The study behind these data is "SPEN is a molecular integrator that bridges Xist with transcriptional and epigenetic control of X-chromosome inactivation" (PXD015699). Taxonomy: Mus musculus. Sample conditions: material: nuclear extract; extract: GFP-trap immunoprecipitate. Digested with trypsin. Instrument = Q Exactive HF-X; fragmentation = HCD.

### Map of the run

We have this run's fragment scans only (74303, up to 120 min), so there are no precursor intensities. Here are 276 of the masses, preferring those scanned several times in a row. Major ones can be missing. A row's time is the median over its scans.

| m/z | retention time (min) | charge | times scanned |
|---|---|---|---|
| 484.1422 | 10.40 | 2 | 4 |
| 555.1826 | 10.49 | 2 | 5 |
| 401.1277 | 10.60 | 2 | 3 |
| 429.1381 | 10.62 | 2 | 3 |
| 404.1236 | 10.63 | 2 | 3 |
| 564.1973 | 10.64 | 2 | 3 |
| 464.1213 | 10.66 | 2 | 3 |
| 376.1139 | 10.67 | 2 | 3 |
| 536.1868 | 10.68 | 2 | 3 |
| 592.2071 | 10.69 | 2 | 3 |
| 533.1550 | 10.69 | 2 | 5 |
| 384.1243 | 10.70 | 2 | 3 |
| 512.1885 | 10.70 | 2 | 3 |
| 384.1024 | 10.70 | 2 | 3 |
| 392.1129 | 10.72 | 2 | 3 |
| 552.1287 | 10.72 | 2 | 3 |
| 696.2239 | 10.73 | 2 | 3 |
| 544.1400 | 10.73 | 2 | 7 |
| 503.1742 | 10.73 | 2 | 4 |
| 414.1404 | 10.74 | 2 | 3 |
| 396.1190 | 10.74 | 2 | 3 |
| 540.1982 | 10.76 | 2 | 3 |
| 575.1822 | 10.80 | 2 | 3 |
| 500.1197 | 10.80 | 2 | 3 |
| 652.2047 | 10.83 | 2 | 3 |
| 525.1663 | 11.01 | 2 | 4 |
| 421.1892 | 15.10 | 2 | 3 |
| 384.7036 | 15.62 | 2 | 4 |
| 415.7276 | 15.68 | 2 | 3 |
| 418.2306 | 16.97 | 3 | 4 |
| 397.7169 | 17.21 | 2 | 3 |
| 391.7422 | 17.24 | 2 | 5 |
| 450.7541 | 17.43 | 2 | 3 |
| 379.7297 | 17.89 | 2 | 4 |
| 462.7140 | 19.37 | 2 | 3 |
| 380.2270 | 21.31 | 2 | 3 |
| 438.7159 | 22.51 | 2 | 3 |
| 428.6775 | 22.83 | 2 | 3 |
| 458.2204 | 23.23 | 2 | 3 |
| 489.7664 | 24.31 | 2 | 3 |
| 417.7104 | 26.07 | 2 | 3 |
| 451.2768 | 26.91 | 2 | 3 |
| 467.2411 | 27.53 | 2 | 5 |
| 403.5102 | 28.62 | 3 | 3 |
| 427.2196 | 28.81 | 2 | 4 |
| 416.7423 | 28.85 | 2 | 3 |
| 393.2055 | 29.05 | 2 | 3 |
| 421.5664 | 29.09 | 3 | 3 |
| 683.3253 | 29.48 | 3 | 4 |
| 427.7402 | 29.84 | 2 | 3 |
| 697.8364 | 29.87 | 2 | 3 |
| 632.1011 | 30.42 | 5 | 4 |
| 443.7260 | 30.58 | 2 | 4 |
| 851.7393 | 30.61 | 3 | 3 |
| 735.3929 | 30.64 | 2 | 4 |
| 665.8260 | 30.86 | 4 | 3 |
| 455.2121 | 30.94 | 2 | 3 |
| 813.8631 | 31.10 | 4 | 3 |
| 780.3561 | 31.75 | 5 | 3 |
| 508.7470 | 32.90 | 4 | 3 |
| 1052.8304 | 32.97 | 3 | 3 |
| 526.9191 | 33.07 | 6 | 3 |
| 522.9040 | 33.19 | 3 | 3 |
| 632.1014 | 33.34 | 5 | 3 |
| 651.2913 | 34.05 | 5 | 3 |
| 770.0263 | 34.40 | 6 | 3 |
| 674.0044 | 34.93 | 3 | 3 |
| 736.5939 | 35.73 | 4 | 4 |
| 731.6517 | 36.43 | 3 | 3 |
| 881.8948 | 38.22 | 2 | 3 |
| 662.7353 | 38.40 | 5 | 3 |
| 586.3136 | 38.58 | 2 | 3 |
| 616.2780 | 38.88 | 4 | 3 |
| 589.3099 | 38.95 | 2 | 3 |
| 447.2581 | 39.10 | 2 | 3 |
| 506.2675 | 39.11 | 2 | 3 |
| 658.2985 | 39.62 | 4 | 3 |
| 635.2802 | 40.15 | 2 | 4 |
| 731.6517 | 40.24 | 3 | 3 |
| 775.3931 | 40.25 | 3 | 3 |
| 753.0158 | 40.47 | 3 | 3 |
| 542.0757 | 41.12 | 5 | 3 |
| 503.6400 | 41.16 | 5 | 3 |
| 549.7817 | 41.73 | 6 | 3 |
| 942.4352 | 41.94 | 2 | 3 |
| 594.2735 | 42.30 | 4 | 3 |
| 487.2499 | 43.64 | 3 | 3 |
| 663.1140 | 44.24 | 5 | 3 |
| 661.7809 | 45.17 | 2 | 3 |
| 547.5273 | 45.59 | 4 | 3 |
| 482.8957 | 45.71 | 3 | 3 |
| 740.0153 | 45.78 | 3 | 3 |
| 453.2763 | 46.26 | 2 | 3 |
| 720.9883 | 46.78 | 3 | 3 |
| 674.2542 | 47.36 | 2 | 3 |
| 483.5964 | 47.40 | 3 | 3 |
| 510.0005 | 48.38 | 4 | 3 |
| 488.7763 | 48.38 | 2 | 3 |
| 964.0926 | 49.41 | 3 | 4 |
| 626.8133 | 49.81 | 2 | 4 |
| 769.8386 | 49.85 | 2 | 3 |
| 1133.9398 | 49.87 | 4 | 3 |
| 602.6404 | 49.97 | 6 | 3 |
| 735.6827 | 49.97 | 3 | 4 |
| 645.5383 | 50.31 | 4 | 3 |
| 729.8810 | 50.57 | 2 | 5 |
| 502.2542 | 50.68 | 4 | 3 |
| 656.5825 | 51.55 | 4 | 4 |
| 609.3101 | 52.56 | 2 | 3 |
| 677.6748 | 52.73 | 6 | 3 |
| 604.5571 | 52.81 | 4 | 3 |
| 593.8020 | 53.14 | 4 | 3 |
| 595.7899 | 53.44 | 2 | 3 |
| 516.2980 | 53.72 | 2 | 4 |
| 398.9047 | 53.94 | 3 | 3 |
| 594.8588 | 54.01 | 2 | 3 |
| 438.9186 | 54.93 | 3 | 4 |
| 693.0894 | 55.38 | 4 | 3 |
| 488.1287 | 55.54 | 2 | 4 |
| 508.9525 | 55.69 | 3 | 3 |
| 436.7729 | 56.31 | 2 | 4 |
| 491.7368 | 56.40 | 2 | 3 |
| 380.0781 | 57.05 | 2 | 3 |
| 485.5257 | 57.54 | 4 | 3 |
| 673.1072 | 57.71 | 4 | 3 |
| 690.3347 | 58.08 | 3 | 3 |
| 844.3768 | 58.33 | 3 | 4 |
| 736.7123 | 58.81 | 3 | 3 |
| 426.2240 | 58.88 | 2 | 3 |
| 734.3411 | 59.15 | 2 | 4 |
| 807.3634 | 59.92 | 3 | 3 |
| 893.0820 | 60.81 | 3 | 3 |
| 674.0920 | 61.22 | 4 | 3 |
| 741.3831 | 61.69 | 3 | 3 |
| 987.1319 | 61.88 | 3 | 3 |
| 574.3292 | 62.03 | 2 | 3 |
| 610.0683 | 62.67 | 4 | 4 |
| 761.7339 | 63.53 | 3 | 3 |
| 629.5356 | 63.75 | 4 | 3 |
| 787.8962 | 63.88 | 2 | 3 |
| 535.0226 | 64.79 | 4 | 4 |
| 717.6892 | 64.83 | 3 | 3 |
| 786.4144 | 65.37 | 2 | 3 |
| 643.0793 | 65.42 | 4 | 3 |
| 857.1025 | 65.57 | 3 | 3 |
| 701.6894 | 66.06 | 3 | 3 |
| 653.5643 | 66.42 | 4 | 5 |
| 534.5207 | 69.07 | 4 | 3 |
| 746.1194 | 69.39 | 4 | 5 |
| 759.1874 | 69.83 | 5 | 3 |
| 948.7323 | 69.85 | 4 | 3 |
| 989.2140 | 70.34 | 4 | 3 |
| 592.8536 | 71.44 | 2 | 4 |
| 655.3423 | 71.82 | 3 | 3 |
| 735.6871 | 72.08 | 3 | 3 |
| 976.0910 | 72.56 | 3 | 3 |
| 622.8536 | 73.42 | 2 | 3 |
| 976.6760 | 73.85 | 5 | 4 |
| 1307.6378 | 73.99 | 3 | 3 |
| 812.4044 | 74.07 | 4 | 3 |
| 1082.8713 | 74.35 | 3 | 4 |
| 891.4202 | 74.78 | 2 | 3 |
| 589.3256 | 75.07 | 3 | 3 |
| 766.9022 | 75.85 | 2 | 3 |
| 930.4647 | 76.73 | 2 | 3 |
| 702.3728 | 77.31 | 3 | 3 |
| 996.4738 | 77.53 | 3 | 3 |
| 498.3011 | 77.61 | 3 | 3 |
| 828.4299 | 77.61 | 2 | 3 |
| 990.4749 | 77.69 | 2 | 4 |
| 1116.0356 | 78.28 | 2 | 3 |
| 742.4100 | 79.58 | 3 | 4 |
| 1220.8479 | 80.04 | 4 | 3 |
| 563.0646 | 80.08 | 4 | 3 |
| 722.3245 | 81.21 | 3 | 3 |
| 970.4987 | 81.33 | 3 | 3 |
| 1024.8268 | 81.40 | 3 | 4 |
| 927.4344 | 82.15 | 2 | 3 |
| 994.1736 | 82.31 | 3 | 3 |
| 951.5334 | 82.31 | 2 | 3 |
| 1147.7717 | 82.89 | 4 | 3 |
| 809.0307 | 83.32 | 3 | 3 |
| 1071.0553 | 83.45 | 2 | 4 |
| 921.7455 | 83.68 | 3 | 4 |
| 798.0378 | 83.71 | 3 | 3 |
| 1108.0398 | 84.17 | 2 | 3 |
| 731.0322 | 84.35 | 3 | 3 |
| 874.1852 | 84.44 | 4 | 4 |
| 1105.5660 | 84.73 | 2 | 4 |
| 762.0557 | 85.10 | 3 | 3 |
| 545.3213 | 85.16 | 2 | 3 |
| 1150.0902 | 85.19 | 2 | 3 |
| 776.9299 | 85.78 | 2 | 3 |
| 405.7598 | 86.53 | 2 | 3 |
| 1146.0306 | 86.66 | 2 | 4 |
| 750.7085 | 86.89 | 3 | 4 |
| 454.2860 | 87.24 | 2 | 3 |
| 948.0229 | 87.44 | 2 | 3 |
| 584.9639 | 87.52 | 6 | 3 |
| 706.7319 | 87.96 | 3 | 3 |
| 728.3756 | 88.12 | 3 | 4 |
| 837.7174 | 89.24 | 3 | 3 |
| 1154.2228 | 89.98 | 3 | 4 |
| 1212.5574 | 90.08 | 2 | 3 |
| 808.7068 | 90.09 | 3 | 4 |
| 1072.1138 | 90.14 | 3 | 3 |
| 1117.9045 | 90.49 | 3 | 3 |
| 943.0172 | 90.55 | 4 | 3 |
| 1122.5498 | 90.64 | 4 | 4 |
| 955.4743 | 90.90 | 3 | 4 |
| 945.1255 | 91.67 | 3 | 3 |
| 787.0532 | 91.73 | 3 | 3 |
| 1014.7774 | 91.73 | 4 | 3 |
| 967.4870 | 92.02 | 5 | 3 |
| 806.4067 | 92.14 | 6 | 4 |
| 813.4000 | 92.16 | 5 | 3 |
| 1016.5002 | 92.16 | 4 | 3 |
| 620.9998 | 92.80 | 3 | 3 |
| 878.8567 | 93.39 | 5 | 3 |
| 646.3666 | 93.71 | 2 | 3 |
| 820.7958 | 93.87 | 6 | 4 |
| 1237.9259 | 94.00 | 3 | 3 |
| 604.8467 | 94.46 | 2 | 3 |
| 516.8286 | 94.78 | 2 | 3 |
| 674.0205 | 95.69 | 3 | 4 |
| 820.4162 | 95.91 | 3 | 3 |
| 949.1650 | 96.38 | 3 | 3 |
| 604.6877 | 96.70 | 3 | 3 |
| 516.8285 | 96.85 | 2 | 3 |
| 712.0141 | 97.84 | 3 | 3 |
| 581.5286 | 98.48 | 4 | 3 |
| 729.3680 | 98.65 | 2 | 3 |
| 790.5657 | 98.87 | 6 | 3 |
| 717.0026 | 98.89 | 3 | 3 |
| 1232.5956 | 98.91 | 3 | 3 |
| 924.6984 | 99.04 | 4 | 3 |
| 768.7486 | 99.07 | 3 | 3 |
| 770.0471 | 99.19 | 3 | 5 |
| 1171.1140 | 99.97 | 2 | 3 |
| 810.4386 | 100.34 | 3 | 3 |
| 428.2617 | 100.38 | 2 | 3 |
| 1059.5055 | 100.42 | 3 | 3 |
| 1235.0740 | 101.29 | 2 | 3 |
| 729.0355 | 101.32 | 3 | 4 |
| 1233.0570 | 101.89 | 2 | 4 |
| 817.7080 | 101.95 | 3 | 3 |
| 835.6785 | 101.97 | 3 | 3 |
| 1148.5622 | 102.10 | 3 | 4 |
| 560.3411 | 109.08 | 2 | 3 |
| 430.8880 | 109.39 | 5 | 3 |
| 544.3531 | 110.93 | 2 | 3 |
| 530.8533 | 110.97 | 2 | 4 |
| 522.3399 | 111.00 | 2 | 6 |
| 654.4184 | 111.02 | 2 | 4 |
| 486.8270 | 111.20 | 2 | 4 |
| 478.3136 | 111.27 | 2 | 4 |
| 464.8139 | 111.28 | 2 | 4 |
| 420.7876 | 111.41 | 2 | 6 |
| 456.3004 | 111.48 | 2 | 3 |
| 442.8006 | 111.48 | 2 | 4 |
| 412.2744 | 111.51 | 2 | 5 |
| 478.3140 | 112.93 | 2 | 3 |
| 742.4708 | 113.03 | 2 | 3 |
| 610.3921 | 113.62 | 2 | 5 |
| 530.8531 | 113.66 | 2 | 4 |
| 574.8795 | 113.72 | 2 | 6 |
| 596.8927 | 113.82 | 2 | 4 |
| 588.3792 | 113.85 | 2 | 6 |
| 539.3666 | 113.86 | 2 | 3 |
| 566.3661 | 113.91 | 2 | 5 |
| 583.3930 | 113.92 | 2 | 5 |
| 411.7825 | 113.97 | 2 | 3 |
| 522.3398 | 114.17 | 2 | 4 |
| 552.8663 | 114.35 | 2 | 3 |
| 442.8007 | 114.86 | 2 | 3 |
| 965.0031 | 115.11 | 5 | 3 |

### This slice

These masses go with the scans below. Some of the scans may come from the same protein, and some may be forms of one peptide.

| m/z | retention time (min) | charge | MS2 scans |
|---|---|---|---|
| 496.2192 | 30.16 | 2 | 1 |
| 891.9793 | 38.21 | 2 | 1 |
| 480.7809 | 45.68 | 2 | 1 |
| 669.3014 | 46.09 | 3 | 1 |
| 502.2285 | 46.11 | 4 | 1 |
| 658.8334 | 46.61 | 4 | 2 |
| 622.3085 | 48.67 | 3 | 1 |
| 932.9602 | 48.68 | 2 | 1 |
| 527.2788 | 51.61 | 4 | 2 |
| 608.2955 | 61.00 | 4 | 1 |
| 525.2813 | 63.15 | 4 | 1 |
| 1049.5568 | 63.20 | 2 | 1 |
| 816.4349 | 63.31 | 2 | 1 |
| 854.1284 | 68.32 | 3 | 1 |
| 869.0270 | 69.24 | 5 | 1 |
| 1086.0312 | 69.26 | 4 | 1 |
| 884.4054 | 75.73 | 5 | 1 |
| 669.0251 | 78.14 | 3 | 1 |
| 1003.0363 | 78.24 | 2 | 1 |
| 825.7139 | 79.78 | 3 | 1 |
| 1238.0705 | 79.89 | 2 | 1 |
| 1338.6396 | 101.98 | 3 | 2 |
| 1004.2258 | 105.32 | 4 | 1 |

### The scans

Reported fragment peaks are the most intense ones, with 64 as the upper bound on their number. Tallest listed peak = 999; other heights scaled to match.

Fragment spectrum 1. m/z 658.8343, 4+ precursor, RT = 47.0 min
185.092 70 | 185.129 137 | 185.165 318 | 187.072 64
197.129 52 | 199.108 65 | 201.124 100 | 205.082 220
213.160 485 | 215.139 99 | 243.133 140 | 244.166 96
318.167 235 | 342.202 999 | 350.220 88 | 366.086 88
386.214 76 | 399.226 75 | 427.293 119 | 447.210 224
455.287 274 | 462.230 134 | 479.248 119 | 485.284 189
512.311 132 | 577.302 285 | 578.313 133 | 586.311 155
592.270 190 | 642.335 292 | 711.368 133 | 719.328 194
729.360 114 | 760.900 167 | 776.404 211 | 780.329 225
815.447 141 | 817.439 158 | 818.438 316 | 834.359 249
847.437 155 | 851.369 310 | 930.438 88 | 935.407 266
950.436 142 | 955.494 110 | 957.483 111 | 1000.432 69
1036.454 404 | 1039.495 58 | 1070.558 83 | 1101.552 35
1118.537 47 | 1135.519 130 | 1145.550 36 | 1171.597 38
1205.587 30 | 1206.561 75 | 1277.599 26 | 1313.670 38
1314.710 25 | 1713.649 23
What each peak is:
m/z 185.129: b2
m/z 462.230: y4
m/z 719.328: y6
m/z 834.359: y7
m/z 935.407: y8
m/z 1036.454: y9
m/z 1135.519: y10
m/z 1206.561: y11
m/z 1277.599: y12
Matches:
#1 AIPTTGRGSSGVGLTAAVTTDQETGER (90%)

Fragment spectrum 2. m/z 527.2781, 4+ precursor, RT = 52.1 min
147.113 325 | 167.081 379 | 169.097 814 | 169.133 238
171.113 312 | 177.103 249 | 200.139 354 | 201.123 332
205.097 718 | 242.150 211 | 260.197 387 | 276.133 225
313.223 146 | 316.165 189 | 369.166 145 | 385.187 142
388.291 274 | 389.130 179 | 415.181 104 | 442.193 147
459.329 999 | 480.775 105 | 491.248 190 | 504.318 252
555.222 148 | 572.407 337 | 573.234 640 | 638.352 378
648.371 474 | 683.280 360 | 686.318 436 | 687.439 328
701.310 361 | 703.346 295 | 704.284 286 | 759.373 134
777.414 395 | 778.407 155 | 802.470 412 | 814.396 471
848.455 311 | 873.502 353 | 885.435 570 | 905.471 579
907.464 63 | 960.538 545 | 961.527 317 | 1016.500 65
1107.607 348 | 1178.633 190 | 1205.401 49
What each peak is:
m/z 147.113: y1
m/z 260.197: y2
m/z 313.223: internal-IAK
m/z 316.165: internal-PAF
m/z 388.291: y3
m/z 389.130: internal-SADD
m/z 415.181: internal-ADDI
m/z 459.329: y4
m/z 480.775: y9²⁺
m/z 491.248: b9-H2O²⁺
m/z 572.407: y5
m/z 573.234: b5-NH3
m/z 638.352: y12²⁺
m/z 686.318: b6-NH3
m/z 687.439: y6
m/z 703.346: b6
m/z 802.470: y7
m/z 873.502: y8
m/z 960.538: y9
m/z 1107.607: y10
m/z 1178.633: y11
Matches:
#1 QMSKDIQPAFSADDIAKIK (99%)

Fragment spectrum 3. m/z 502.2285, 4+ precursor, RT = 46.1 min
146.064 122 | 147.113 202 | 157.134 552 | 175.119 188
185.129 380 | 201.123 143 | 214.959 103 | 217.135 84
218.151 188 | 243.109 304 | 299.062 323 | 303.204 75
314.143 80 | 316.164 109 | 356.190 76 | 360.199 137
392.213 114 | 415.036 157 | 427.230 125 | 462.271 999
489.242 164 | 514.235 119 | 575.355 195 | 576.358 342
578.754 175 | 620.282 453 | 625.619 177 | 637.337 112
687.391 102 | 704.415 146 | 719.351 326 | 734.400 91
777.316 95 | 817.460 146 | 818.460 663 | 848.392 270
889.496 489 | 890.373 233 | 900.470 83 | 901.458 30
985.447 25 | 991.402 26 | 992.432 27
What each peak is:
m/z 175.119: y1
m/z 360.199: y3
m/z 489.242: y4
m/z 620.282: y5
m/z 625.619: y16³⁺
m/z 719.351: y6
m/z 848.392: y7
m/z 985.447: y8
Matches:
#1 MSDMDRTAIHEVMEQGR (99%)

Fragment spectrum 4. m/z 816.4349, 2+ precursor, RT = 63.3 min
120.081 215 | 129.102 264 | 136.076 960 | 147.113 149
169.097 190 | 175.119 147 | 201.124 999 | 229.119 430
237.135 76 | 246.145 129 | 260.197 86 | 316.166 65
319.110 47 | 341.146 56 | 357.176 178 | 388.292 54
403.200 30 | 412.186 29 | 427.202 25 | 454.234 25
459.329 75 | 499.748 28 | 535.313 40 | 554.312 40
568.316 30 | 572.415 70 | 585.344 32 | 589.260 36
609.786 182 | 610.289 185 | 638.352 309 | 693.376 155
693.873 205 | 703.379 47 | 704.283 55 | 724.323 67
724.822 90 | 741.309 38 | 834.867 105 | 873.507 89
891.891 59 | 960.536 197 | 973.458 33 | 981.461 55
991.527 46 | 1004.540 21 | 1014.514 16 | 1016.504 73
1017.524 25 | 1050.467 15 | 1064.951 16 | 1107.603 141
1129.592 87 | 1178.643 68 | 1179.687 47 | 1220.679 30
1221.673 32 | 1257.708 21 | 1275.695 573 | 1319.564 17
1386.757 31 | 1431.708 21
Relative to scan 2, the neutral mass is about 474.23 Da lighter. Shared peaks include that scan's y3, y4, y5, y8, y9, y10, y11 and y12²⁺. Moved by the same mass: that scan's b6 to 229.119 (b2 here).
What each peak is:
m/z 120.081: imm(F)
m/z 129.102: y1-H2O
m/z 147.113: y1
m/z 169.097: internal-PA
m/z 201.124: a2
m/z 229.119: b2
m/z 260.197: y2
m/z 316.166: internal-PAF
m/z 357.176: b3
m/z 388.292: y3
m/z 403.200: internal-PAFS
m/z 454.234: b4
m/z 459.329: y4
m/z 554.312: y10²⁺
m/z 572.415: y5
m/z 589.260: internal-PAFSAD
m/z 638.352: y12²⁺
m/z 693.376: y13-H2O²⁺
m/z 693.873: y13-NH3²⁺
m/z 873.507: y8
m/z 960.536: y9
m/z 1107.603: y10
m/z 1178.643: y11
m/z 1275.695: y12
Matches:
#1 DIQPAFSADDIAKIK (99%)

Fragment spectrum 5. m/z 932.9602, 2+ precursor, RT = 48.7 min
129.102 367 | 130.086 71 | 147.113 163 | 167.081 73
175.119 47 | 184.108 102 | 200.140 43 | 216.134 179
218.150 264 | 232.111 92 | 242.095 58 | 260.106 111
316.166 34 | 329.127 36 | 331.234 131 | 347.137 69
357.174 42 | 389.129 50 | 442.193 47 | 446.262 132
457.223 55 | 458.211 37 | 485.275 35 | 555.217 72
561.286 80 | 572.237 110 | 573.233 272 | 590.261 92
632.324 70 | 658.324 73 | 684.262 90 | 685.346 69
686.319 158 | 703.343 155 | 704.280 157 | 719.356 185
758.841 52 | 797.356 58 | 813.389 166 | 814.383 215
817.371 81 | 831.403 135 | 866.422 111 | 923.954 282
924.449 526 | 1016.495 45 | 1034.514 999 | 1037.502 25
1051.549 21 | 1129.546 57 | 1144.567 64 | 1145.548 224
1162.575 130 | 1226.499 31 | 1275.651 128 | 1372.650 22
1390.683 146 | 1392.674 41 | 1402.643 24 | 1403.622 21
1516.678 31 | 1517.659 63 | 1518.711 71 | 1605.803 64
Compared with scan 2, the neutral mass is about 241.18 Da lighter. Shared peaks include that scan's b6 and y1. Shifted by that mass: scan 2's y4 to 218.150 (y2 here), y5 to 331.234 (y3 here), y6 to 446.262 (y4 here), y7 to 561.286 (y5 here), y8 to 632.324 (y6 here).
What each peak is:
m/z 129.102: y1-H2O
m/z 130.086: y1-NH3
m/z 147.113: y1
m/z 200.140: y2-H2O
m/z 216.134: internal-SK
m/z 218.150: y2
m/z 232.111: a2
m/z 242.095: b2-H2O
m/z 260.106: b2
m/z 316.166: internal-PAF
m/z 329.127: b3-H2O
m/z 331.234: y3
m/z 347.137: b3
m/z 357.174: internal-DIQ
m/z 389.129: internal-SADD
m/z 446.262: y4
m/z 457.223: b4-H2O
m/z 458.211: b4-NH3
m/z 561.286: y5
m/z 573.233: b5-NH3
m/z 590.261: b5
m/z 632.324: y6
m/z 686.319: b6-NH3
m/z 703.343: b6
m/z 719.356: y7
m/z 758.841: b14-H2O²⁺
m/z 813.389: b7-H2O
m/z 814.383: b7-NH3
m/z 831.403: b7
m/z 866.422: y8
m/z 923.954: precursor-H2O²⁺
m/z 924.449: precursor-NH3²⁺
m/z 1016.495: y10-H2O
m/z 1034.514: y10
m/z 1144.567: y11-H2O
m/z 1145.548: y11-NH3
m/z 1162.575: y11
m/z 1275.651: y12
m/z 1390.683: y13
m/z 1516.678: b14-H2O
m/z 1517.659: b14-NH3
m/z 1605.803: y15
Matches:
#1 QMSKDIQPAFSADDIAK (99%)

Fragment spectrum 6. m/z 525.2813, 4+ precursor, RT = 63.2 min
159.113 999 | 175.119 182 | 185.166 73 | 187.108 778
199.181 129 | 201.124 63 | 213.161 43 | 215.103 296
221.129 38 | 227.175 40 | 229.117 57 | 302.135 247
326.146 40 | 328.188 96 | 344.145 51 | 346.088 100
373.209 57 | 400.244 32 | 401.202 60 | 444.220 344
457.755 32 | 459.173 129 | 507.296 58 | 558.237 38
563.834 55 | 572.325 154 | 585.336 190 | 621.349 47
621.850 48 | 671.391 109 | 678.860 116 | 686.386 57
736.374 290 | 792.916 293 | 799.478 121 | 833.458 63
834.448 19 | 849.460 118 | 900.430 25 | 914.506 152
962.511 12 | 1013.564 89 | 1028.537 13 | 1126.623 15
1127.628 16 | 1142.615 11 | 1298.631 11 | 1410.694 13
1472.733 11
What each peak is:
m/z 159.113: a2
m/z 175.119: y1
m/z 185.166: internal-VI-CO
m/z 187.108: b2
m/z 199.181: internal-IL-CO
m/z 201.124: internal-LD-CO
m/z 213.161: internal-VI
m/z 215.103: internal-VD
m/z 227.175: internal-IL
m/z 229.117: internal-LD
m/z 302.135: b3
m/z 328.188: internal-DVI
m/z 344.145: internal-LDD
m/z 346.088: internal-DDD
m/z 373.209: a4
m/z 400.244: y7²⁺
m/z 401.202: b4
m/z 444.220: y4
m/z 457.755: y8²⁺
m/z 459.173: internal-LDDD
m/z 507.296: y9²⁺
m/z 563.834: y10²⁺
m/z 621.349: y11²⁺
m/z 621.850: y11²⁺ M+1
m/z 671.391: y6
m/z 678.860: y12²⁺
m/z 736.374: y13²⁺
m/z 792.916: y14²⁺
m/z 799.478: y7
m/z 849.460: y15²⁺
m/z 914.506: y8
m/z 962.511: b18²⁺
m/z 1410.694: b13-NH3
Matches:
#1 SVDVILDDDLVDKVKPGDR (99%)

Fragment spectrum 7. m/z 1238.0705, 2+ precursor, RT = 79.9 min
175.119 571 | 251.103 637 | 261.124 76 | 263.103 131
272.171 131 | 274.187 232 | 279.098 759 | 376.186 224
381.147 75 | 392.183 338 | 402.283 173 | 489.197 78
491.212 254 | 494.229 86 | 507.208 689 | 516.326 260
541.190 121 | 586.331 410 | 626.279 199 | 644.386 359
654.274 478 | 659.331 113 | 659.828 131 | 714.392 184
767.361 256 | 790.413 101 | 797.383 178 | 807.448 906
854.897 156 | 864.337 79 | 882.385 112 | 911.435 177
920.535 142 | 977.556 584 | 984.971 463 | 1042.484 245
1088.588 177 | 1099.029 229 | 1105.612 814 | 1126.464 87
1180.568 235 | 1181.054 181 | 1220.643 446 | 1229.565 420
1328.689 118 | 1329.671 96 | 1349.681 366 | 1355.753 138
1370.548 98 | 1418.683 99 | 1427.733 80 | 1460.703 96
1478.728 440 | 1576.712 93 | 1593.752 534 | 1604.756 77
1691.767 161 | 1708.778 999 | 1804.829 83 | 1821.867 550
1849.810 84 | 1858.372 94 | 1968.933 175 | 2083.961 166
What each peak is:
m/z 175.119: y1
m/z 251.103: a2
m/z 263.103: internal-DF
m/z 274.187: y2
m/z 279.098: b2
m/z 376.186: internal-LDF
m/z 392.183: b3
m/z 402.283: y3
m/z 489.197: b4-H2O
m/z 491.212: internal-DFLD
m/z 507.208: b4
m/z 516.326: y4
m/z 626.279: a5
m/z 644.386: y5
m/z 654.274: b5
m/z 767.361: b6
m/z 797.383: y13²⁺
m/z 807.448: y6
m/z 854.897: y14²⁺
m/z 882.385: b7
m/z 911.435: y15²⁺
m/z 920.535: y7
m/z 977.556: y8
m/z 984.971: y16²⁺
m/z 1042.484: y17²⁺
m/z 1088.588: y9-NH3
m/z 1099.029: y18²⁺
m/z 1105.612: y9
m/z 1126.464: b9
m/z 1180.568: y19²⁺
m/z 1220.643: y10
m/z 1229.565: precursor-NH3²⁺
m/z 1349.681: y11
m/z 1460.703: y12-H2O
m/z 1478.728: y12
m/z 1593.752: y13
m/z 1691.767: y14-NH3
m/z 1708.778: y14
m/z 1804.829: y15-NH3
m/z 1821.867: y15
m/z 1968.933: y16
m/z 2083.961: y17
Matches:
#1 DYLDFLDDEEDQGIYQNKVR (99%)

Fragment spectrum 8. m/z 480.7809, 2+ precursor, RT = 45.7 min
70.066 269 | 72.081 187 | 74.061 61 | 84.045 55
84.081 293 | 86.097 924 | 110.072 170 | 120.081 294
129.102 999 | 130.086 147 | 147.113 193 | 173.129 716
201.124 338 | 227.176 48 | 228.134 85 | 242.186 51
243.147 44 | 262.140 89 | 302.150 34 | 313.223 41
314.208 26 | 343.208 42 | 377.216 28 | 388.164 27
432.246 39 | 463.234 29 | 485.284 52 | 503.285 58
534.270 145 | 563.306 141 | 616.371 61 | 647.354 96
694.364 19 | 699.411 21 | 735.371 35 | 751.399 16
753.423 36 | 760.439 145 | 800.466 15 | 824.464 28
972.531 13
What each peak is:
m/z 72.081: imm(V)
m/z 74.061: a1
m/z 84.081: imm(K-NH3)
m/z 86.097: imm(L/I)
m/z 129.102: y1-H2O
m/z 130.086: y1-NH3
m/z 147.113: y1
m/z 173.129: a2
m/z 201.124: b2
m/z 227.176: internal-LI
m/z 314.208: b3
m/z 388.164: internal-ACNV
m/z 463.234: y4
m/z 534.270: y5
m/z 647.354: y6
m/z 760.439: y7
Matches:
#1 TVLIACNVK (99%)
Apparently also in the isolation window: IKAPGFAHLAGLDK (3+, m/z 479.95): b2 242.186, y2 262.140, b3 313.223, y4 432.246, y5 503.285, y6 616.371, y7 753.423, y8 824.464

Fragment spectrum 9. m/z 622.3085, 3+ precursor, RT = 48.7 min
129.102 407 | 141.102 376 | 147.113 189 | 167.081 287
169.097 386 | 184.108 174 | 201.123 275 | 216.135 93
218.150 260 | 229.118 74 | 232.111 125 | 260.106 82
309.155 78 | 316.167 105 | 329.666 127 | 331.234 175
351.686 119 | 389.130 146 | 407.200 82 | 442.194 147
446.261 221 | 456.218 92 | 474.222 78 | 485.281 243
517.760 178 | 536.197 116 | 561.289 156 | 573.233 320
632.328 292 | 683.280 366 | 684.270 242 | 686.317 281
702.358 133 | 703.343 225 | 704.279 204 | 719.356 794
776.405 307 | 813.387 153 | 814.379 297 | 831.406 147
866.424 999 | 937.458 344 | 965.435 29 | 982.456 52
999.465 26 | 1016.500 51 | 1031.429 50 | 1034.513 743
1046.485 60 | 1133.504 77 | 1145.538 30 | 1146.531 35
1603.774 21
Same neutral mass as scan 5, in a different charge state and at about the same time. Recurring here: scan 5's y2, y3, y4, y5, y6, y7, y8 and y10.
What each peak is:
m/z 129.102: y1-H2O
m/z 141.102: internal-PA-CO
m/z 147.113: y1
m/z 169.097: internal-PA
m/z 201.123: y2-NH3
m/z 216.135: internal-SK
m/z 218.150: y2
m/z 229.118: internal-DI
m/z 232.111: a2
m/z 260.106: b2
m/z 316.167: internal-PAF
m/z 331.234: y3
m/z 389.130: internal-SADD
m/z 407.200: b7-H2O²⁺
m/z 446.261: y4
m/z 456.218: b8-NH3²⁺
m/z 517.760: y10²⁺
m/z 561.289: y5
m/z 573.233: b5-NH3
m/z 632.328: y6
m/z 686.317: b6-NH3
m/z 703.343: b6
m/z 719.356: y7
m/z 813.387: b7-H2O
m/z 814.379: b7-NH3
m/z 831.406: b7
m/z 866.424: y8
m/z 937.458: y9
m/z 982.456: b9-NH3
m/z 1016.500: y10-H2O
m/z 1034.513: y10
m/z 1145.538: y11-NH3
Matches:
#1 QMSKDIQPAFSADDIAK (99%)

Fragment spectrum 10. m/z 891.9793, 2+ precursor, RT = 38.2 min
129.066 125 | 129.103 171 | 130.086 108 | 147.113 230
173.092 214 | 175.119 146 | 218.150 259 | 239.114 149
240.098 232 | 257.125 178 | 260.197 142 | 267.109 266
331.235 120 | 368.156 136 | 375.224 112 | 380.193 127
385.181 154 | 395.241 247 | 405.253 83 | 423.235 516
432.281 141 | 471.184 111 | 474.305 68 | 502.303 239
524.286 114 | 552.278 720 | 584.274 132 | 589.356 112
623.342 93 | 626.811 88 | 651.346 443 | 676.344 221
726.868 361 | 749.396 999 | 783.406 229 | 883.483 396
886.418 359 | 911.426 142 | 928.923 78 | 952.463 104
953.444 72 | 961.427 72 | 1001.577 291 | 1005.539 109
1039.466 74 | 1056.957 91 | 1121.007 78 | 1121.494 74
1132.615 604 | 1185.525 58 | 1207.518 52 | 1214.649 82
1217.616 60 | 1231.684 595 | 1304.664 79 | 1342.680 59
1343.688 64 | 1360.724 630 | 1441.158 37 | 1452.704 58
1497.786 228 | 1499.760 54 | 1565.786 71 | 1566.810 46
What each peak is:
m/z 129.103: y1-H2O
m/z 130.086: y1-NH3
m/z 147.113: y1
m/z 173.092: b2
m/z 218.150: y2
m/z 239.114: internal-HE-CO
m/z 267.109: internal-HE
m/z 331.235: y3
m/z 380.193: internal-IHE
m/z 395.241: a4
m/z 423.235: b4
m/z 432.281: y4
m/z 524.286: a5
m/z 552.278: b5
m/z 626.811: b11²⁺
m/z 651.346: b6
m/z 676.344: b12²⁺
m/z 726.868: b13²⁺
m/z 749.396: y13²⁺
m/z 783.406: b14²⁺
m/z 911.426: b8
m/z 1001.577: y9
m/z 1132.615: y10
m/z 1214.649: y11-NH3
m/z 1231.684: y11
m/z 1343.688: y12-NH3
m/z 1360.724: y12
m/z 1497.786: y13
Matches:
#1 TAIHEVMEQGRVTIAK (99%)

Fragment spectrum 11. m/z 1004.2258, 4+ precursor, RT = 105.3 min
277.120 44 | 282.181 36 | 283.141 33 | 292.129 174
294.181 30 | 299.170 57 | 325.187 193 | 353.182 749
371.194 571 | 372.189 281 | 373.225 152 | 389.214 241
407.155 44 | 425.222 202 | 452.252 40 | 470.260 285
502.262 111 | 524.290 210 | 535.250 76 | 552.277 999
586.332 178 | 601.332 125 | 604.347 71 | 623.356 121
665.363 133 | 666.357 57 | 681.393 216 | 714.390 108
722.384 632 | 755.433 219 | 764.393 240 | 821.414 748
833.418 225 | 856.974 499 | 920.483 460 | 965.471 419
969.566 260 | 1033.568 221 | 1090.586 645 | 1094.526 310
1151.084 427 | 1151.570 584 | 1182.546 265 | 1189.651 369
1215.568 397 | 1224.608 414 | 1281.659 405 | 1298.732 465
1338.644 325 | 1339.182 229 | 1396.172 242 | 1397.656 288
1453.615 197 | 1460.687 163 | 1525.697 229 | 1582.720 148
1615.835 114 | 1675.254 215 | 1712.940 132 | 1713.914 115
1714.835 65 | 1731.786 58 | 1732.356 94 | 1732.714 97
What each peak is:
m/z 292.129: internal-YQ
m/z 299.170: internal-QGI
m/z 353.182: b4-H2O
m/z 371.194: b4
m/z 372.189: y3-NH3
m/z 389.214: y3
m/z 452.252: b5-H2O
m/z 470.260: b5
m/z 535.250: y4-NH3
m/z 552.277: y4
m/z 665.363: y5
m/z 722.384: y6
m/z 833.418: y7-NH3
m/z 965.471: y8
m/z 1094.526: y9
m/z 1151.084: b20²⁺
m/z 1224.608: b21²⁺
m/z 1338.644: b23²⁺
m/z 1396.172: b24²⁺
m/z 1453.615: y12
m/z 1460.687: b25²⁺
m/z 1582.720: b27²⁺
m/z 1675.254: b29²⁺
m/z 1731.786: b30²⁺
Matches:
#1 (+42.01)-AGTVVLDDVELREAQRDYLDFLDDEEDQGIYQNK (90%)

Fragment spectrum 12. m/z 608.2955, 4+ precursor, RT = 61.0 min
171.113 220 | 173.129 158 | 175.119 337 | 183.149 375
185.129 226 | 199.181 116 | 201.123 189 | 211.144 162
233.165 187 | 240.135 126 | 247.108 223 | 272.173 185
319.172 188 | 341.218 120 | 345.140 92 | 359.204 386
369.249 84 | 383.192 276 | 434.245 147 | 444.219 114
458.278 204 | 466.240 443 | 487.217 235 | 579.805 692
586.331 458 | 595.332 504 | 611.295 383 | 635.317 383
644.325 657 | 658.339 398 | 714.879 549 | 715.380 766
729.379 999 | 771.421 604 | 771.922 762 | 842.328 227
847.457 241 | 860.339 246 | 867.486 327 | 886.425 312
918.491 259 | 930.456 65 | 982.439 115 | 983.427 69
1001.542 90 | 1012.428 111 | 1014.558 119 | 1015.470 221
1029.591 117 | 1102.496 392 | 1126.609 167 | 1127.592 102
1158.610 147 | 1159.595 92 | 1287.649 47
What each peak is:
m/z 175.119: y1
m/z 272.173: y2
m/z 359.204: y3
m/z 434.245: y8²⁺
m/z 458.278: y4
m/z 579.805: y11²⁺
m/z 595.332: y5
m/z 635.317: y12-H2O²⁺
m/z 644.325: y12²⁺
m/z 729.379: y14²⁺
m/z 842.328: b6-H2O
m/z 860.339: b6
m/z 867.486: y8
m/z 1012.428: b8-H2O
m/z 1014.558: y9
m/z 1158.610: y11
m/z 1287.649: y12
Matches:
#1 QYEEFYIGLEGSFGSKHVSPR (90%)

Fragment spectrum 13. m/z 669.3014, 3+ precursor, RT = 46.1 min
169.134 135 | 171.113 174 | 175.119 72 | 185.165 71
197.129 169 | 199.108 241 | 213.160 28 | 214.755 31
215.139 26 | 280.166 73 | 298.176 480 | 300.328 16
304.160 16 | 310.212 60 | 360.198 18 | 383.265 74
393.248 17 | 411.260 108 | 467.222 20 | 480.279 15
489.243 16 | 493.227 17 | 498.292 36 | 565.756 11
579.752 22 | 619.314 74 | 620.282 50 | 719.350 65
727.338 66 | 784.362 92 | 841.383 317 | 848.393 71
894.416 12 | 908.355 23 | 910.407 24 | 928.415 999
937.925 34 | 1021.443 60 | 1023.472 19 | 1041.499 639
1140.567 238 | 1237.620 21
The same neutral mass as scan 3, at another charge and at about the same time. Shared peaks include that scan's y1, y3, y4, y5, y6 and y7.
What each peak is:
m/z 175.119: y1
m/z 360.198: y3
m/z 489.243: y4
m/z 493.227: y8²⁺
m/z 579.752: b10²⁺
m/z 620.282: y5
m/z 719.350: y6
m/z 848.393: y7
m/z 894.416: y15²⁺
m/z 908.355: b8
m/z 937.925: y16²⁺
m/z 1021.443: b9
Matches:
#1 MSDMDRTAIHEVMEQGR (90%)

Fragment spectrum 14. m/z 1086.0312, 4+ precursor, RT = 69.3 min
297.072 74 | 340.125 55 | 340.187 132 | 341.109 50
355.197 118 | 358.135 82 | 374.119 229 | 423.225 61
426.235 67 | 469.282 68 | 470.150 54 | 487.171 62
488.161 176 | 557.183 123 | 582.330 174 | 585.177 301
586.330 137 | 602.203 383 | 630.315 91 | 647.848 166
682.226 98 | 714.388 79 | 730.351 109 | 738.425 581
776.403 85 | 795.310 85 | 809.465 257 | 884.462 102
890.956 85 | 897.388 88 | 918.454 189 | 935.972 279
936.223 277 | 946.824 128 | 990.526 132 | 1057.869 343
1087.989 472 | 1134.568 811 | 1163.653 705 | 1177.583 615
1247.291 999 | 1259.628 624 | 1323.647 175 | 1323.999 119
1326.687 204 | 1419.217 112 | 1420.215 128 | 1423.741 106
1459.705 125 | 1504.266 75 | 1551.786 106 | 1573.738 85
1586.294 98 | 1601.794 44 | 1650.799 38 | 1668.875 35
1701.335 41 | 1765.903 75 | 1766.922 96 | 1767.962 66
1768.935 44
What each peak is:
m/z 340.125: internal-ENN-H2O
m/z 340.187: internal-PLE
m/z 355.197: internal-PEK
m/z 358.135: internal-ENN
m/z 374.119: b3
m/z 426.235: internal-PEKA
m/z 469.282: y9²⁺
m/z 470.150: b4-H2O
m/z 488.161: b4
m/z 582.330: y11²⁺
m/z 585.177: b5-NH3
m/z 602.203: b5
m/z 647.848: y12²⁺
m/z 682.226: b6-NH3
m/z 738.425: y7
m/z 776.403: y14²⁺
m/z 795.310: b7-NH3
m/z 809.465: y8
m/z 884.462: y23³⁺
m/z 990.526: y18²⁺
m/z 1163.653: y11
m/z 1247.291: y33³⁺
m/z 1419.217: y25²⁺
m/z 1423.741: y13
m/z 1459.705: b25²⁺
m/z 1504.266: y27²⁺
m/z 1551.786: y14
m/z 1765.903: y16
Matches:
#1 DEENNPLETEYGLSVYKDHQTITIQEMPEKAPAGQLPR (90%)

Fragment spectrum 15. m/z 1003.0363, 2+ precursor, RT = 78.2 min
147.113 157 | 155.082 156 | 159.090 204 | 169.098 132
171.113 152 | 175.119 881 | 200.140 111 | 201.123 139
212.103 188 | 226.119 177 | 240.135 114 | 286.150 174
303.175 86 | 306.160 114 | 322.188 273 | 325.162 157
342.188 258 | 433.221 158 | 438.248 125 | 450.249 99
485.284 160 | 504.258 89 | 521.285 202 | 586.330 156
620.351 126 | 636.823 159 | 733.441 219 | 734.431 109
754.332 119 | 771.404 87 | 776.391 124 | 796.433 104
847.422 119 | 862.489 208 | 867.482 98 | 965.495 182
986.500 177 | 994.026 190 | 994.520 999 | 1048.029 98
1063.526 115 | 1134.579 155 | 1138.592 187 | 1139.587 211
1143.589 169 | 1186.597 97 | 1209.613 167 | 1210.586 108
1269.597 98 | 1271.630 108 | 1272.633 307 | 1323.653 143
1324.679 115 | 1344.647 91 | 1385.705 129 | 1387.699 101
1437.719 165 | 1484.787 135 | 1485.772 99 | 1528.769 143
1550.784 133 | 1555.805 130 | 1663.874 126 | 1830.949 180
What each peak is:
m/z 171.113: internal-VA
m/z 175.119: y1
m/z 286.150: y2-NH3
m/z 303.175: y2
m/z 325.162: b3-NH3
m/z 342.188: b3
m/z 433.221: y3-NH3
m/z 438.248: b4-NH3
m/z 450.249: y3
m/z 504.258: y4-NH3
m/z 521.285: y4
m/z 620.351: y5
m/z 636.823: b11²⁺
m/z 733.441: y6
m/z 796.433: b7
m/z 862.489: y7
m/z 867.482: b8
m/z 994.026: precursor-H2O²⁺
m/z 994.520: precursor-NH3²⁺
m/z 1138.592: y9
m/z 1139.587: y9 M+1
m/z 1143.589: b10
m/z 1209.613: y10
m/z 1272.633: b11
m/z 1323.653: y11
m/z 1385.705: b12
m/z 1437.719: y12
m/z 1484.787: b13
m/z 1550.784: y13
m/z 1555.805: b14
m/z 1663.874: y14
m/z 1830.949: b16
Matches:
#1 ANRLLNNAFEELVAFQR (99%)

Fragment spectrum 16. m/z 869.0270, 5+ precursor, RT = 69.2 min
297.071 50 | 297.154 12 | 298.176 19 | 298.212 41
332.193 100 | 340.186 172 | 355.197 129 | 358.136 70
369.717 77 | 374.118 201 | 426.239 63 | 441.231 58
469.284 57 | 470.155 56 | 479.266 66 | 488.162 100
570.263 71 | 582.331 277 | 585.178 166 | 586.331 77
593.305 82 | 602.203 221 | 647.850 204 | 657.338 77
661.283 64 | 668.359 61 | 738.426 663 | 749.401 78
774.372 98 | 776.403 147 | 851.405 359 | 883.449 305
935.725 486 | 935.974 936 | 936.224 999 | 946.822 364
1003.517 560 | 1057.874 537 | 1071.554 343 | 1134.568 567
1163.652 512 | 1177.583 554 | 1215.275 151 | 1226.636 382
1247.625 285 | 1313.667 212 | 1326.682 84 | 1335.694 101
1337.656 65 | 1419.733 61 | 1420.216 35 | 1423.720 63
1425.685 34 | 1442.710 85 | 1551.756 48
The same neutral mass as scan 14, in a different charge state and at about the same time. Recurring here: that scan's b4, b5, y7, y9²⁺, y11, y11²⁺, y12²⁺ and y14²⁺.
What each peak is:
m/z 297.154: internal-APAG
m/z 340.186: internal-PLE
m/z 355.197: internal-PEK
m/z 358.136: internal-ENN
m/z 369.717: y7²⁺
m/z 374.118: b3
m/z 441.231: internal-PLET
m/z 469.284: y9²⁺
m/z 470.155: b4-H2O
m/z 488.162: b4
m/z 582.331: y11²⁺
m/z 585.178: b5-NH3
m/z 602.203: b5
m/z 647.850: y12²⁺
m/z 738.426: y7
m/z 776.403: y14²⁺
m/z 1163.652: y11
Matches:
#1 DEENNPLETEYGLSVYKDHQTITIQEMPEKAPAGQLPR (60%)

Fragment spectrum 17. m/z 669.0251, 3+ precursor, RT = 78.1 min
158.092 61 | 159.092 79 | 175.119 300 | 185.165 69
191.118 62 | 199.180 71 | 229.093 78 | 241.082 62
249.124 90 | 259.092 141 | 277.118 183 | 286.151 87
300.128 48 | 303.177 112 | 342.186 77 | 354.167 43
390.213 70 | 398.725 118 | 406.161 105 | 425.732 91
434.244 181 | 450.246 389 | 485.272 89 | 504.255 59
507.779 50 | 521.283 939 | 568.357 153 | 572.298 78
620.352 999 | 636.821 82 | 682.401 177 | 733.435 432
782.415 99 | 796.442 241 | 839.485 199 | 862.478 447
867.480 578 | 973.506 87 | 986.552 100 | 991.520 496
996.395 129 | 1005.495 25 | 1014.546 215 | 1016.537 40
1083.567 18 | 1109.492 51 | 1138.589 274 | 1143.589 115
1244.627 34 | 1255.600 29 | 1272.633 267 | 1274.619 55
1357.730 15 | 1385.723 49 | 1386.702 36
Same neutral mass as scan 15, at another charge and at about the same time. Recurring here: that scan's y1, y2, y3, y4, y5, y6, y7 and y9.
What each peak is:
m/z 158.092: a2
m/z 175.119: y1
m/z 229.093: internal-NN
m/z 241.082: internal-EE-H2O
m/z 249.124: internal-FE-CO
m/z 259.092: internal-EE
m/z 277.118: internal-FE
m/z 286.151: y2-NH3
m/z 300.128: internal-NNA
m/z 303.177: y2
m/z 342.186: b3
m/z 390.213: b7-NH3²⁺
m/z 398.725: b7²⁺
m/z 406.161: internal-FEE
m/z 425.732: b8-NH3²⁺
m/z 434.244: b8²⁺
m/z 450.246: y3
m/z 504.255: y4-NH3
m/z 507.779: b9²⁺
m/z 521.283: y4
m/z 568.357: b5
m/z 572.298: b10²⁺
m/z 620.352: y5
m/z 636.821: b11²⁺
m/z 682.401: b6
m/z 733.435: y6
m/z 796.442: b7
m/z 839.485: a8
m/z 862.478: y7
m/z 867.480: b8
m/z 973.506: y8-H2O
m/z 986.552: a9
m/z 991.520: y8
m/z 1014.546: b9
m/z 1138.589: y9
m/z 1143.589: b10
m/z 1255.600: b11-NH3
m/z 1272.633: b11
m/z 1357.730: a12
m/z 1385.723: b12
Matches:
#1 ANRLLNNAFEELVAFQR (99%)

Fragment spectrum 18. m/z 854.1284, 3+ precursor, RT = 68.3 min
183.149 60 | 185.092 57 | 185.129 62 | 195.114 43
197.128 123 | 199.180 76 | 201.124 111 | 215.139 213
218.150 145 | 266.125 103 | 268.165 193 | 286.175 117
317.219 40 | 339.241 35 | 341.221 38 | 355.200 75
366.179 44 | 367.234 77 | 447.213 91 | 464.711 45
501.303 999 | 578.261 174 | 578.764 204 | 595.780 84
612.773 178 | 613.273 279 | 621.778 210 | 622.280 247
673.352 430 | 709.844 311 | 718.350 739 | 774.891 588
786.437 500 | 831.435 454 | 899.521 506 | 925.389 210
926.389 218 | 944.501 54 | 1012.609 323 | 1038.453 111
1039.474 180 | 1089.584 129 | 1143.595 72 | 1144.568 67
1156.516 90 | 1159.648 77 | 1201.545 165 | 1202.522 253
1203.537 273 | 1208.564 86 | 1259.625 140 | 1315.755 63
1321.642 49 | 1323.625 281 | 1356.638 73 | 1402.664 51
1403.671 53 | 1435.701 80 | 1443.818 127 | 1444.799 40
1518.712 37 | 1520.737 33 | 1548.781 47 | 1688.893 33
What each peak is:
m/z 185.092: internal-PS
m/z 201.124: y2-NH3
m/z 215.139: a2
m/z 218.150: y2
m/z 317.219: y3
m/z 341.221: internal-INI
m/z 355.200: internal-PSVA
m/z 501.303: y5
m/z 595.780: b11-H2O²⁺
m/z 673.352: y7
m/z 709.844: b13-NH3²⁺
m/z 718.350: b13²⁺
m/z 774.891: b14²⁺
m/z 786.437: y8
m/z 831.435: b15²⁺
m/z 899.521: y9
m/z 1012.609: y10
m/z 1208.564: b11
m/z 1321.642: b12
m/z 1435.701: b13
m/z 1548.781: b14
Matches:
#1 ELENGSHIRGDINILLIGDPSVAK (90%)

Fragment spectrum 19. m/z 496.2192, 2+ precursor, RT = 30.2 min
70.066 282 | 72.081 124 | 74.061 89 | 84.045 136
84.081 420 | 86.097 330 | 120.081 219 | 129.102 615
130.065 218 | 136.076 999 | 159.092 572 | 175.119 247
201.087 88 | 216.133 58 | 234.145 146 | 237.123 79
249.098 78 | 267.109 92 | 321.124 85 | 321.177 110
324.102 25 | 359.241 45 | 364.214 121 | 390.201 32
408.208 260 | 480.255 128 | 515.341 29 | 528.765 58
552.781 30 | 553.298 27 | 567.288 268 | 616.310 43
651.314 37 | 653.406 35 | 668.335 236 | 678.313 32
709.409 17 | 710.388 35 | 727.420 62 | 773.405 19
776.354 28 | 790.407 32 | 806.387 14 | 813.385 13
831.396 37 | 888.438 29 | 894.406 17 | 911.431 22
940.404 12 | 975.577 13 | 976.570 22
What each peak is:
m/z 74.061: imm(T)
m/z 120.081: imm(F)
m/z 136.076: imm(Y)
m/z 175.119: y1
m/z 324.102: b3
m/z 480.255: y4
m/z 567.288: y5
m/z 651.314: y6-NH3
m/z 668.335: y6
m/z 813.385: y7-H2O
m/z 831.396: y7
Matches:
#1 GCYTSGTFR (99%)

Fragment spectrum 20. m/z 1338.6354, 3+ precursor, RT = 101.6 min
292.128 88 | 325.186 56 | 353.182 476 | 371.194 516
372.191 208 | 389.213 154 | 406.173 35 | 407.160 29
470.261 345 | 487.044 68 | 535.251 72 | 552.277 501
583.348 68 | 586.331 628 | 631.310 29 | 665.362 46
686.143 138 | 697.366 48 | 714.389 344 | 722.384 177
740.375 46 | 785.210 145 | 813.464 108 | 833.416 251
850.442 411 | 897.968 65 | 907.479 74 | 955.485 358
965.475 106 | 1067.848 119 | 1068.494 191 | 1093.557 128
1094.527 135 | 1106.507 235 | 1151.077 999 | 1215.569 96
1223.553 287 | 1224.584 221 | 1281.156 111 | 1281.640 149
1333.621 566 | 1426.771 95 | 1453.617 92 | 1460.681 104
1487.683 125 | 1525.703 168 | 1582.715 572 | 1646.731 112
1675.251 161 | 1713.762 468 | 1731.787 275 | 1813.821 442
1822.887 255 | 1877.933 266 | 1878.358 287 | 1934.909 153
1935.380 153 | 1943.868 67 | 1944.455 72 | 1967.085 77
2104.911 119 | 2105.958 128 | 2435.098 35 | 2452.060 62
Same neutral mass as scan 11, at another charge, but 4 min earlier. Recurring here: that scan's b30²⁺, y3, y4, y5, y6, y8, y9 and y12.
What each peak is:
m/z 292.128: internal-YQ
m/z 353.182: b4-H2O
m/z 371.194: b4
m/z 372.191: y3-NH3
m/z 389.213: y3
m/z 406.173: internal-YQN
m/z 470.261: b5
m/z 535.251: y4-NH3
m/z 552.277: y4
m/z 583.348: b6
m/z 665.362: y5
m/z 722.384: y6
m/z 833.416: y7-NH3
m/z 850.442: y7
m/z 897.968: b16²⁺
m/z 955.485: b17²⁺
m/z 965.475: y8
m/z 1093.557: b19²⁺
m/z 1094.527: y9
m/z 1151.077: b20²⁺
m/z 1223.553: y10
m/z 1224.584: b21²⁺
m/z 1281.156: b22²⁺
m/z 1453.617: y12
m/z 1460.681: b25²⁺
m/z 1582.715: b27²⁺
m/z 1646.731: b28²⁺
m/z 1675.251: b29²⁺
m/z 1713.762: y14
m/z 1731.787: b30²⁺
m/z 1813.821: y30-NH3²⁺
m/z 2104.911: y17
Matches:
#1 (+42.01)-AGTVVLDDVELREAQRDYLDFLDDEEDQGIYQNK (99%)

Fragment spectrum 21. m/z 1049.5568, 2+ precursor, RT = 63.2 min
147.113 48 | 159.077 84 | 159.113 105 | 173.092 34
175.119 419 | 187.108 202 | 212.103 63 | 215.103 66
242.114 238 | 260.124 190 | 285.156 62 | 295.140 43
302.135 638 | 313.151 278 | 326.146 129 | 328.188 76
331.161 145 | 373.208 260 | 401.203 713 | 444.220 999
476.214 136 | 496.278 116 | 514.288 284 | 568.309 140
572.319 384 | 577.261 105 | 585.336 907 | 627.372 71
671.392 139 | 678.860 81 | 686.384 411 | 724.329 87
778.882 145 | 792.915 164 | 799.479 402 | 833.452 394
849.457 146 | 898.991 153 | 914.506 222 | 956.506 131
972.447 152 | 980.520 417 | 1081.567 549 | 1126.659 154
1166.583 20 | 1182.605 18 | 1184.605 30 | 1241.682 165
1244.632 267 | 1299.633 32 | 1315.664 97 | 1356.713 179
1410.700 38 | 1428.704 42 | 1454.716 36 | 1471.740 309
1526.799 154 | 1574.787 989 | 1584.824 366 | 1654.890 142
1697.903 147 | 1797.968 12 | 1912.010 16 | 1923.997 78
The same neutral mass as scan 6, at another charge and at about the same time. The peaks in common include scan 6's b4, y1, y4, y7, y8, y12²⁺, y14²⁺ and y15²⁺.
What each peak is:
m/z 159.113: a2
m/z 175.119: y1
m/z 187.108: b2
m/z 215.103: internal-VD
m/z 302.135: b3
m/z 328.188: internal-DVI
m/z 373.208: a4
m/z 401.203: b4
m/z 444.220: y4
m/z 496.278: b5-H2O
m/z 514.288: b5
m/z 572.319: y5
m/z 627.372: b6
m/z 678.860: y12²⁺
m/z 792.915: y14²⁺
m/z 799.479: y7
m/z 849.457: y15²⁺
m/z 898.991: y16²⁺
m/z 914.506: y8
m/z 956.506: y17²⁺
m/z 972.447: b9
m/z 1126.659: y10
m/z 1184.605: b11
m/z 1241.682: y11
m/z 1299.633: b12
m/z 1356.713: y12
m/z 1410.700: b13-NH3
m/z 1454.716: y13-NH3
m/z 1471.740: y13
m/z 1526.799: b14
m/z 1584.824: y14
m/z 1654.890: b15
m/z 1697.903: y15
m/z 1912.010: y17
m/z 1923.997: b18
Matches:
#1 SVDVILDDDLVDKVKPGDR (99%)

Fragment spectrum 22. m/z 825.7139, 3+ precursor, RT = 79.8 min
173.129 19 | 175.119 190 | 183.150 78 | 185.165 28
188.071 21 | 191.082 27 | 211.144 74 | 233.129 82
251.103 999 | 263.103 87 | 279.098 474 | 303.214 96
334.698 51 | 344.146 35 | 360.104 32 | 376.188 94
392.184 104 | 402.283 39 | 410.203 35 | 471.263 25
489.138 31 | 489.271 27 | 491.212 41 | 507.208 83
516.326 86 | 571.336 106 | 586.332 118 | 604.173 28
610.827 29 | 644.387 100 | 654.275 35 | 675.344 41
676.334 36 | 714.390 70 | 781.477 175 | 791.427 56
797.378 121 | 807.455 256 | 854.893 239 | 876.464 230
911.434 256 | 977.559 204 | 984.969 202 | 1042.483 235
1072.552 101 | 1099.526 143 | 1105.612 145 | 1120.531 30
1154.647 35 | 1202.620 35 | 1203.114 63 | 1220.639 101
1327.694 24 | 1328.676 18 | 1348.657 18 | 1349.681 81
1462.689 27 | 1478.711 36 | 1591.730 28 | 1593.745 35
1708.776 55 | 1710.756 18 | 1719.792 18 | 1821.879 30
The same neutral mass as scan 7, in a different charge state and at about the same time. Shared peaks include scan 7's y12, y13, y13²⁺, y14, y14²⁺, y15²⁺, y16²⁺ and y17²⁺.
What each peak is:
m/z 175.119: y1
m/z 251.103: a2
m/z 263.103: internal-DF
m/z 279.098: b2
m/z 344.146: internal-LDD
m/z 360.104: internal-DDE
m/z 376.188: internal-LDF
m/z 392.184: b3
m/z 402.283: y3
m/z 489.271: internal-LDFL
m/z 491.212: internal-DFLD
m/z 507.208: b4
m/z 516.326: y4
m/z 610.827: y10²⁺
m/z 644.387: y5
m/z 654.275: b5
m/z 675.344: y11²⁺
m/z 797.378: y13²⁺
m/z 807.455: y6
m/z 854.893: y14²⁺
m/z 911.434: y15²⁺
m/z 977.559: y8
m/z 984.969: y16²⁺
m/z 1042.483: y17²⁺
m/z 1105.612: y9
m/z 1202.620: y10-H2O
m/z 1220.639: y10
m/z 1349.681: y11
m/z 1478.711: y12
m/z 1593.745: y13
m/z 1708.776: y14
Matches:
#1 DYLDFLDDEEDQGIYQNKVR (98%)

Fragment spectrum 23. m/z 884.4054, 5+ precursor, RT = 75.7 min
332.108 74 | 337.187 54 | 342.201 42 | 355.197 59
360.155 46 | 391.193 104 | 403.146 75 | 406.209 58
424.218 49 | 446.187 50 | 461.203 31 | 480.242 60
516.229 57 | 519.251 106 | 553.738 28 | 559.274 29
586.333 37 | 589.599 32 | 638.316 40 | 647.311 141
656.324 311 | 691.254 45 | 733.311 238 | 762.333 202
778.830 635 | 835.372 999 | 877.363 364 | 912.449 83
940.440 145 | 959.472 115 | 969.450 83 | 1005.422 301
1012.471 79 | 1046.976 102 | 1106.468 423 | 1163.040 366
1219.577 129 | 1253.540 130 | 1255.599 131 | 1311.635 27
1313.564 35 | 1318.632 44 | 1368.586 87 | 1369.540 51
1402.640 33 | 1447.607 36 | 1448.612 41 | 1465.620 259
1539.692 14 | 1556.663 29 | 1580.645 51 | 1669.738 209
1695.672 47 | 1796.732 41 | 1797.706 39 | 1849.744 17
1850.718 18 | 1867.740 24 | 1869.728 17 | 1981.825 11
What each peak is:
m/z 332.108: internal-TDD
m/z 342.201: internal-DIL
m/z 355.197: internal-PLGS
m/z 360.155: internal-PDF
m/z 391.193: y3
m/z 403.146: internal-ATDD
m/z 461.203: internal-PDFT
m/z 519.251: y4
m/z 553.738: y9²⁺
m/z 589.599: b16³⁺
m/z 647.311: y5
m/z 733.311: y12²⁺
m/z 762.333: y6
m/z 778.830: b14²⁺
m/z 835.372: b15²⁺
m/z 877.363: y7
m/z 940.440: b17²⁺
m/z 1005.422: y8
m/z 1012.471: b19²⁺
m/z 1046.976: b20-H2O²⁺
m/z 1106.468: y9
m/z 1163.040: b22²⁺
m/z 1219.577: b23²⁺
m/z 1253.540: y10
m/z 1311.635: b25²⁺
m/z 1313.564: b11
m/z 1447.607: y12-H2O
m/z 1448.612: y12-H2O M+1
m/z 1465.620: y12
m/z 1556.663: b14
m/z 1580.645: y13
m/z 1669.738: b15
m/z 1695.672: y14
m/z 1796.732: y15
m/z 1849.744: y16-H2O
m/z 1850.718: y16-NH3
m/z 1867.740: y16
Matches:
#1 MHQYRAPGEQDGDALPLGSSVDILATDDPDFTQDDQQDTR (90%)

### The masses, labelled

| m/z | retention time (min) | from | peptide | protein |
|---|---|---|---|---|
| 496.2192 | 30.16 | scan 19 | GCYTSGTFR | Mcm3 |
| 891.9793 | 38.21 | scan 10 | TAIHEVMEQGRVTIAK | Mcm3 |
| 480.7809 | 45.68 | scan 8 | TVLIACNVK | Mcm3 |
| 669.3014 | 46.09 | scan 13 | MSDMDRTAIHEVMEQGR | Mcm3 |
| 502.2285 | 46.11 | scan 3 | MSDMDRTAIHEVMEQGR | Mcm3 |
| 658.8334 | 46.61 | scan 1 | AIPTTGRGSSGVGLTAAVTTDQETGER | Mcm3 |
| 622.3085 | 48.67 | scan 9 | QMSKDIQPAFSADDIAK | Mcm3 |
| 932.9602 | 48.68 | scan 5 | QMSKDIQPAFSADDIAK | Mcm3 |
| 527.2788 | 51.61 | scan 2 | QMSKDIQPAFSADDIAKIK | Mcm3 |
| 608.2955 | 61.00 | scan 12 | QYEEFYIGLEGSFGSKHVSPR | Mcm3 |
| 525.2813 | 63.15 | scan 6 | SVDVILDDDLVDKVKPGDR | Mcm3 |
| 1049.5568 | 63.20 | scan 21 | SVDVILDDDLVDKVKPGDR | Mcm3 |
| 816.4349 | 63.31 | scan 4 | DIQPAFSADDIAKIK | Mcm3 |
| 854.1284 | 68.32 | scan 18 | ELENGSHIRGDINILLIGDPSVAK | Mcm3 |
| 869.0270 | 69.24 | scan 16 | DEENNPLETEYGLSVYKDHQTITIQEMPEKAPAGQLPR (uncertain) | Mcm3, if the peptide is right |
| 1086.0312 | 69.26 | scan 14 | DEENNPLETEYGLSVYKDHQTITIQEMPEKAPAGQLPR | Mcm3 |
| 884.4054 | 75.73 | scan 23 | MHQYRAPGEQDGDALPLGSSVDILATDDPDFTQDDQQDTR | Mcm3 |
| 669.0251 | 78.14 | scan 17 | ANRLLNNAFEELVAFQR | Mcm3 |
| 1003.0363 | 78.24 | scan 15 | ANRLLNNAFEELVAFQR | Mcm3 |
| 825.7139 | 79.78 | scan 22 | DYLDFLDDEEDQGIYQNKVR | Mcm3 |
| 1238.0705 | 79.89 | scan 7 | DYLDFLDDEEDQGIYQNKVR | Mcm3 |
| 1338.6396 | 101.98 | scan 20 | (+42.01)-AGTVVLDDVELREAQRDYLDFLDDEEDQGIYQNK | Mcm3 |
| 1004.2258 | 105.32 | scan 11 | (+42.01)-AGTVVLDDVELREAQRDYLDFLDDEEDQGIYQNK | Mcm3 |

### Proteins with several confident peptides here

- Scans 1, 2, 3, 4, 5, 6, 7, 8, 9, 10, 11, 12, 13, 14, 15, 17, 18, 19, 20, 21, 22 and 23: 16 peptides of DNA replication licensing factor MCM3 (Mcm3, P25206). These scans cover residues 2-37, 62-78, 94-114, 178-234, 249-285, 328-351, 365-391, 414-435 and 504-543 of its 812 residues. Scan 16 may belong here too.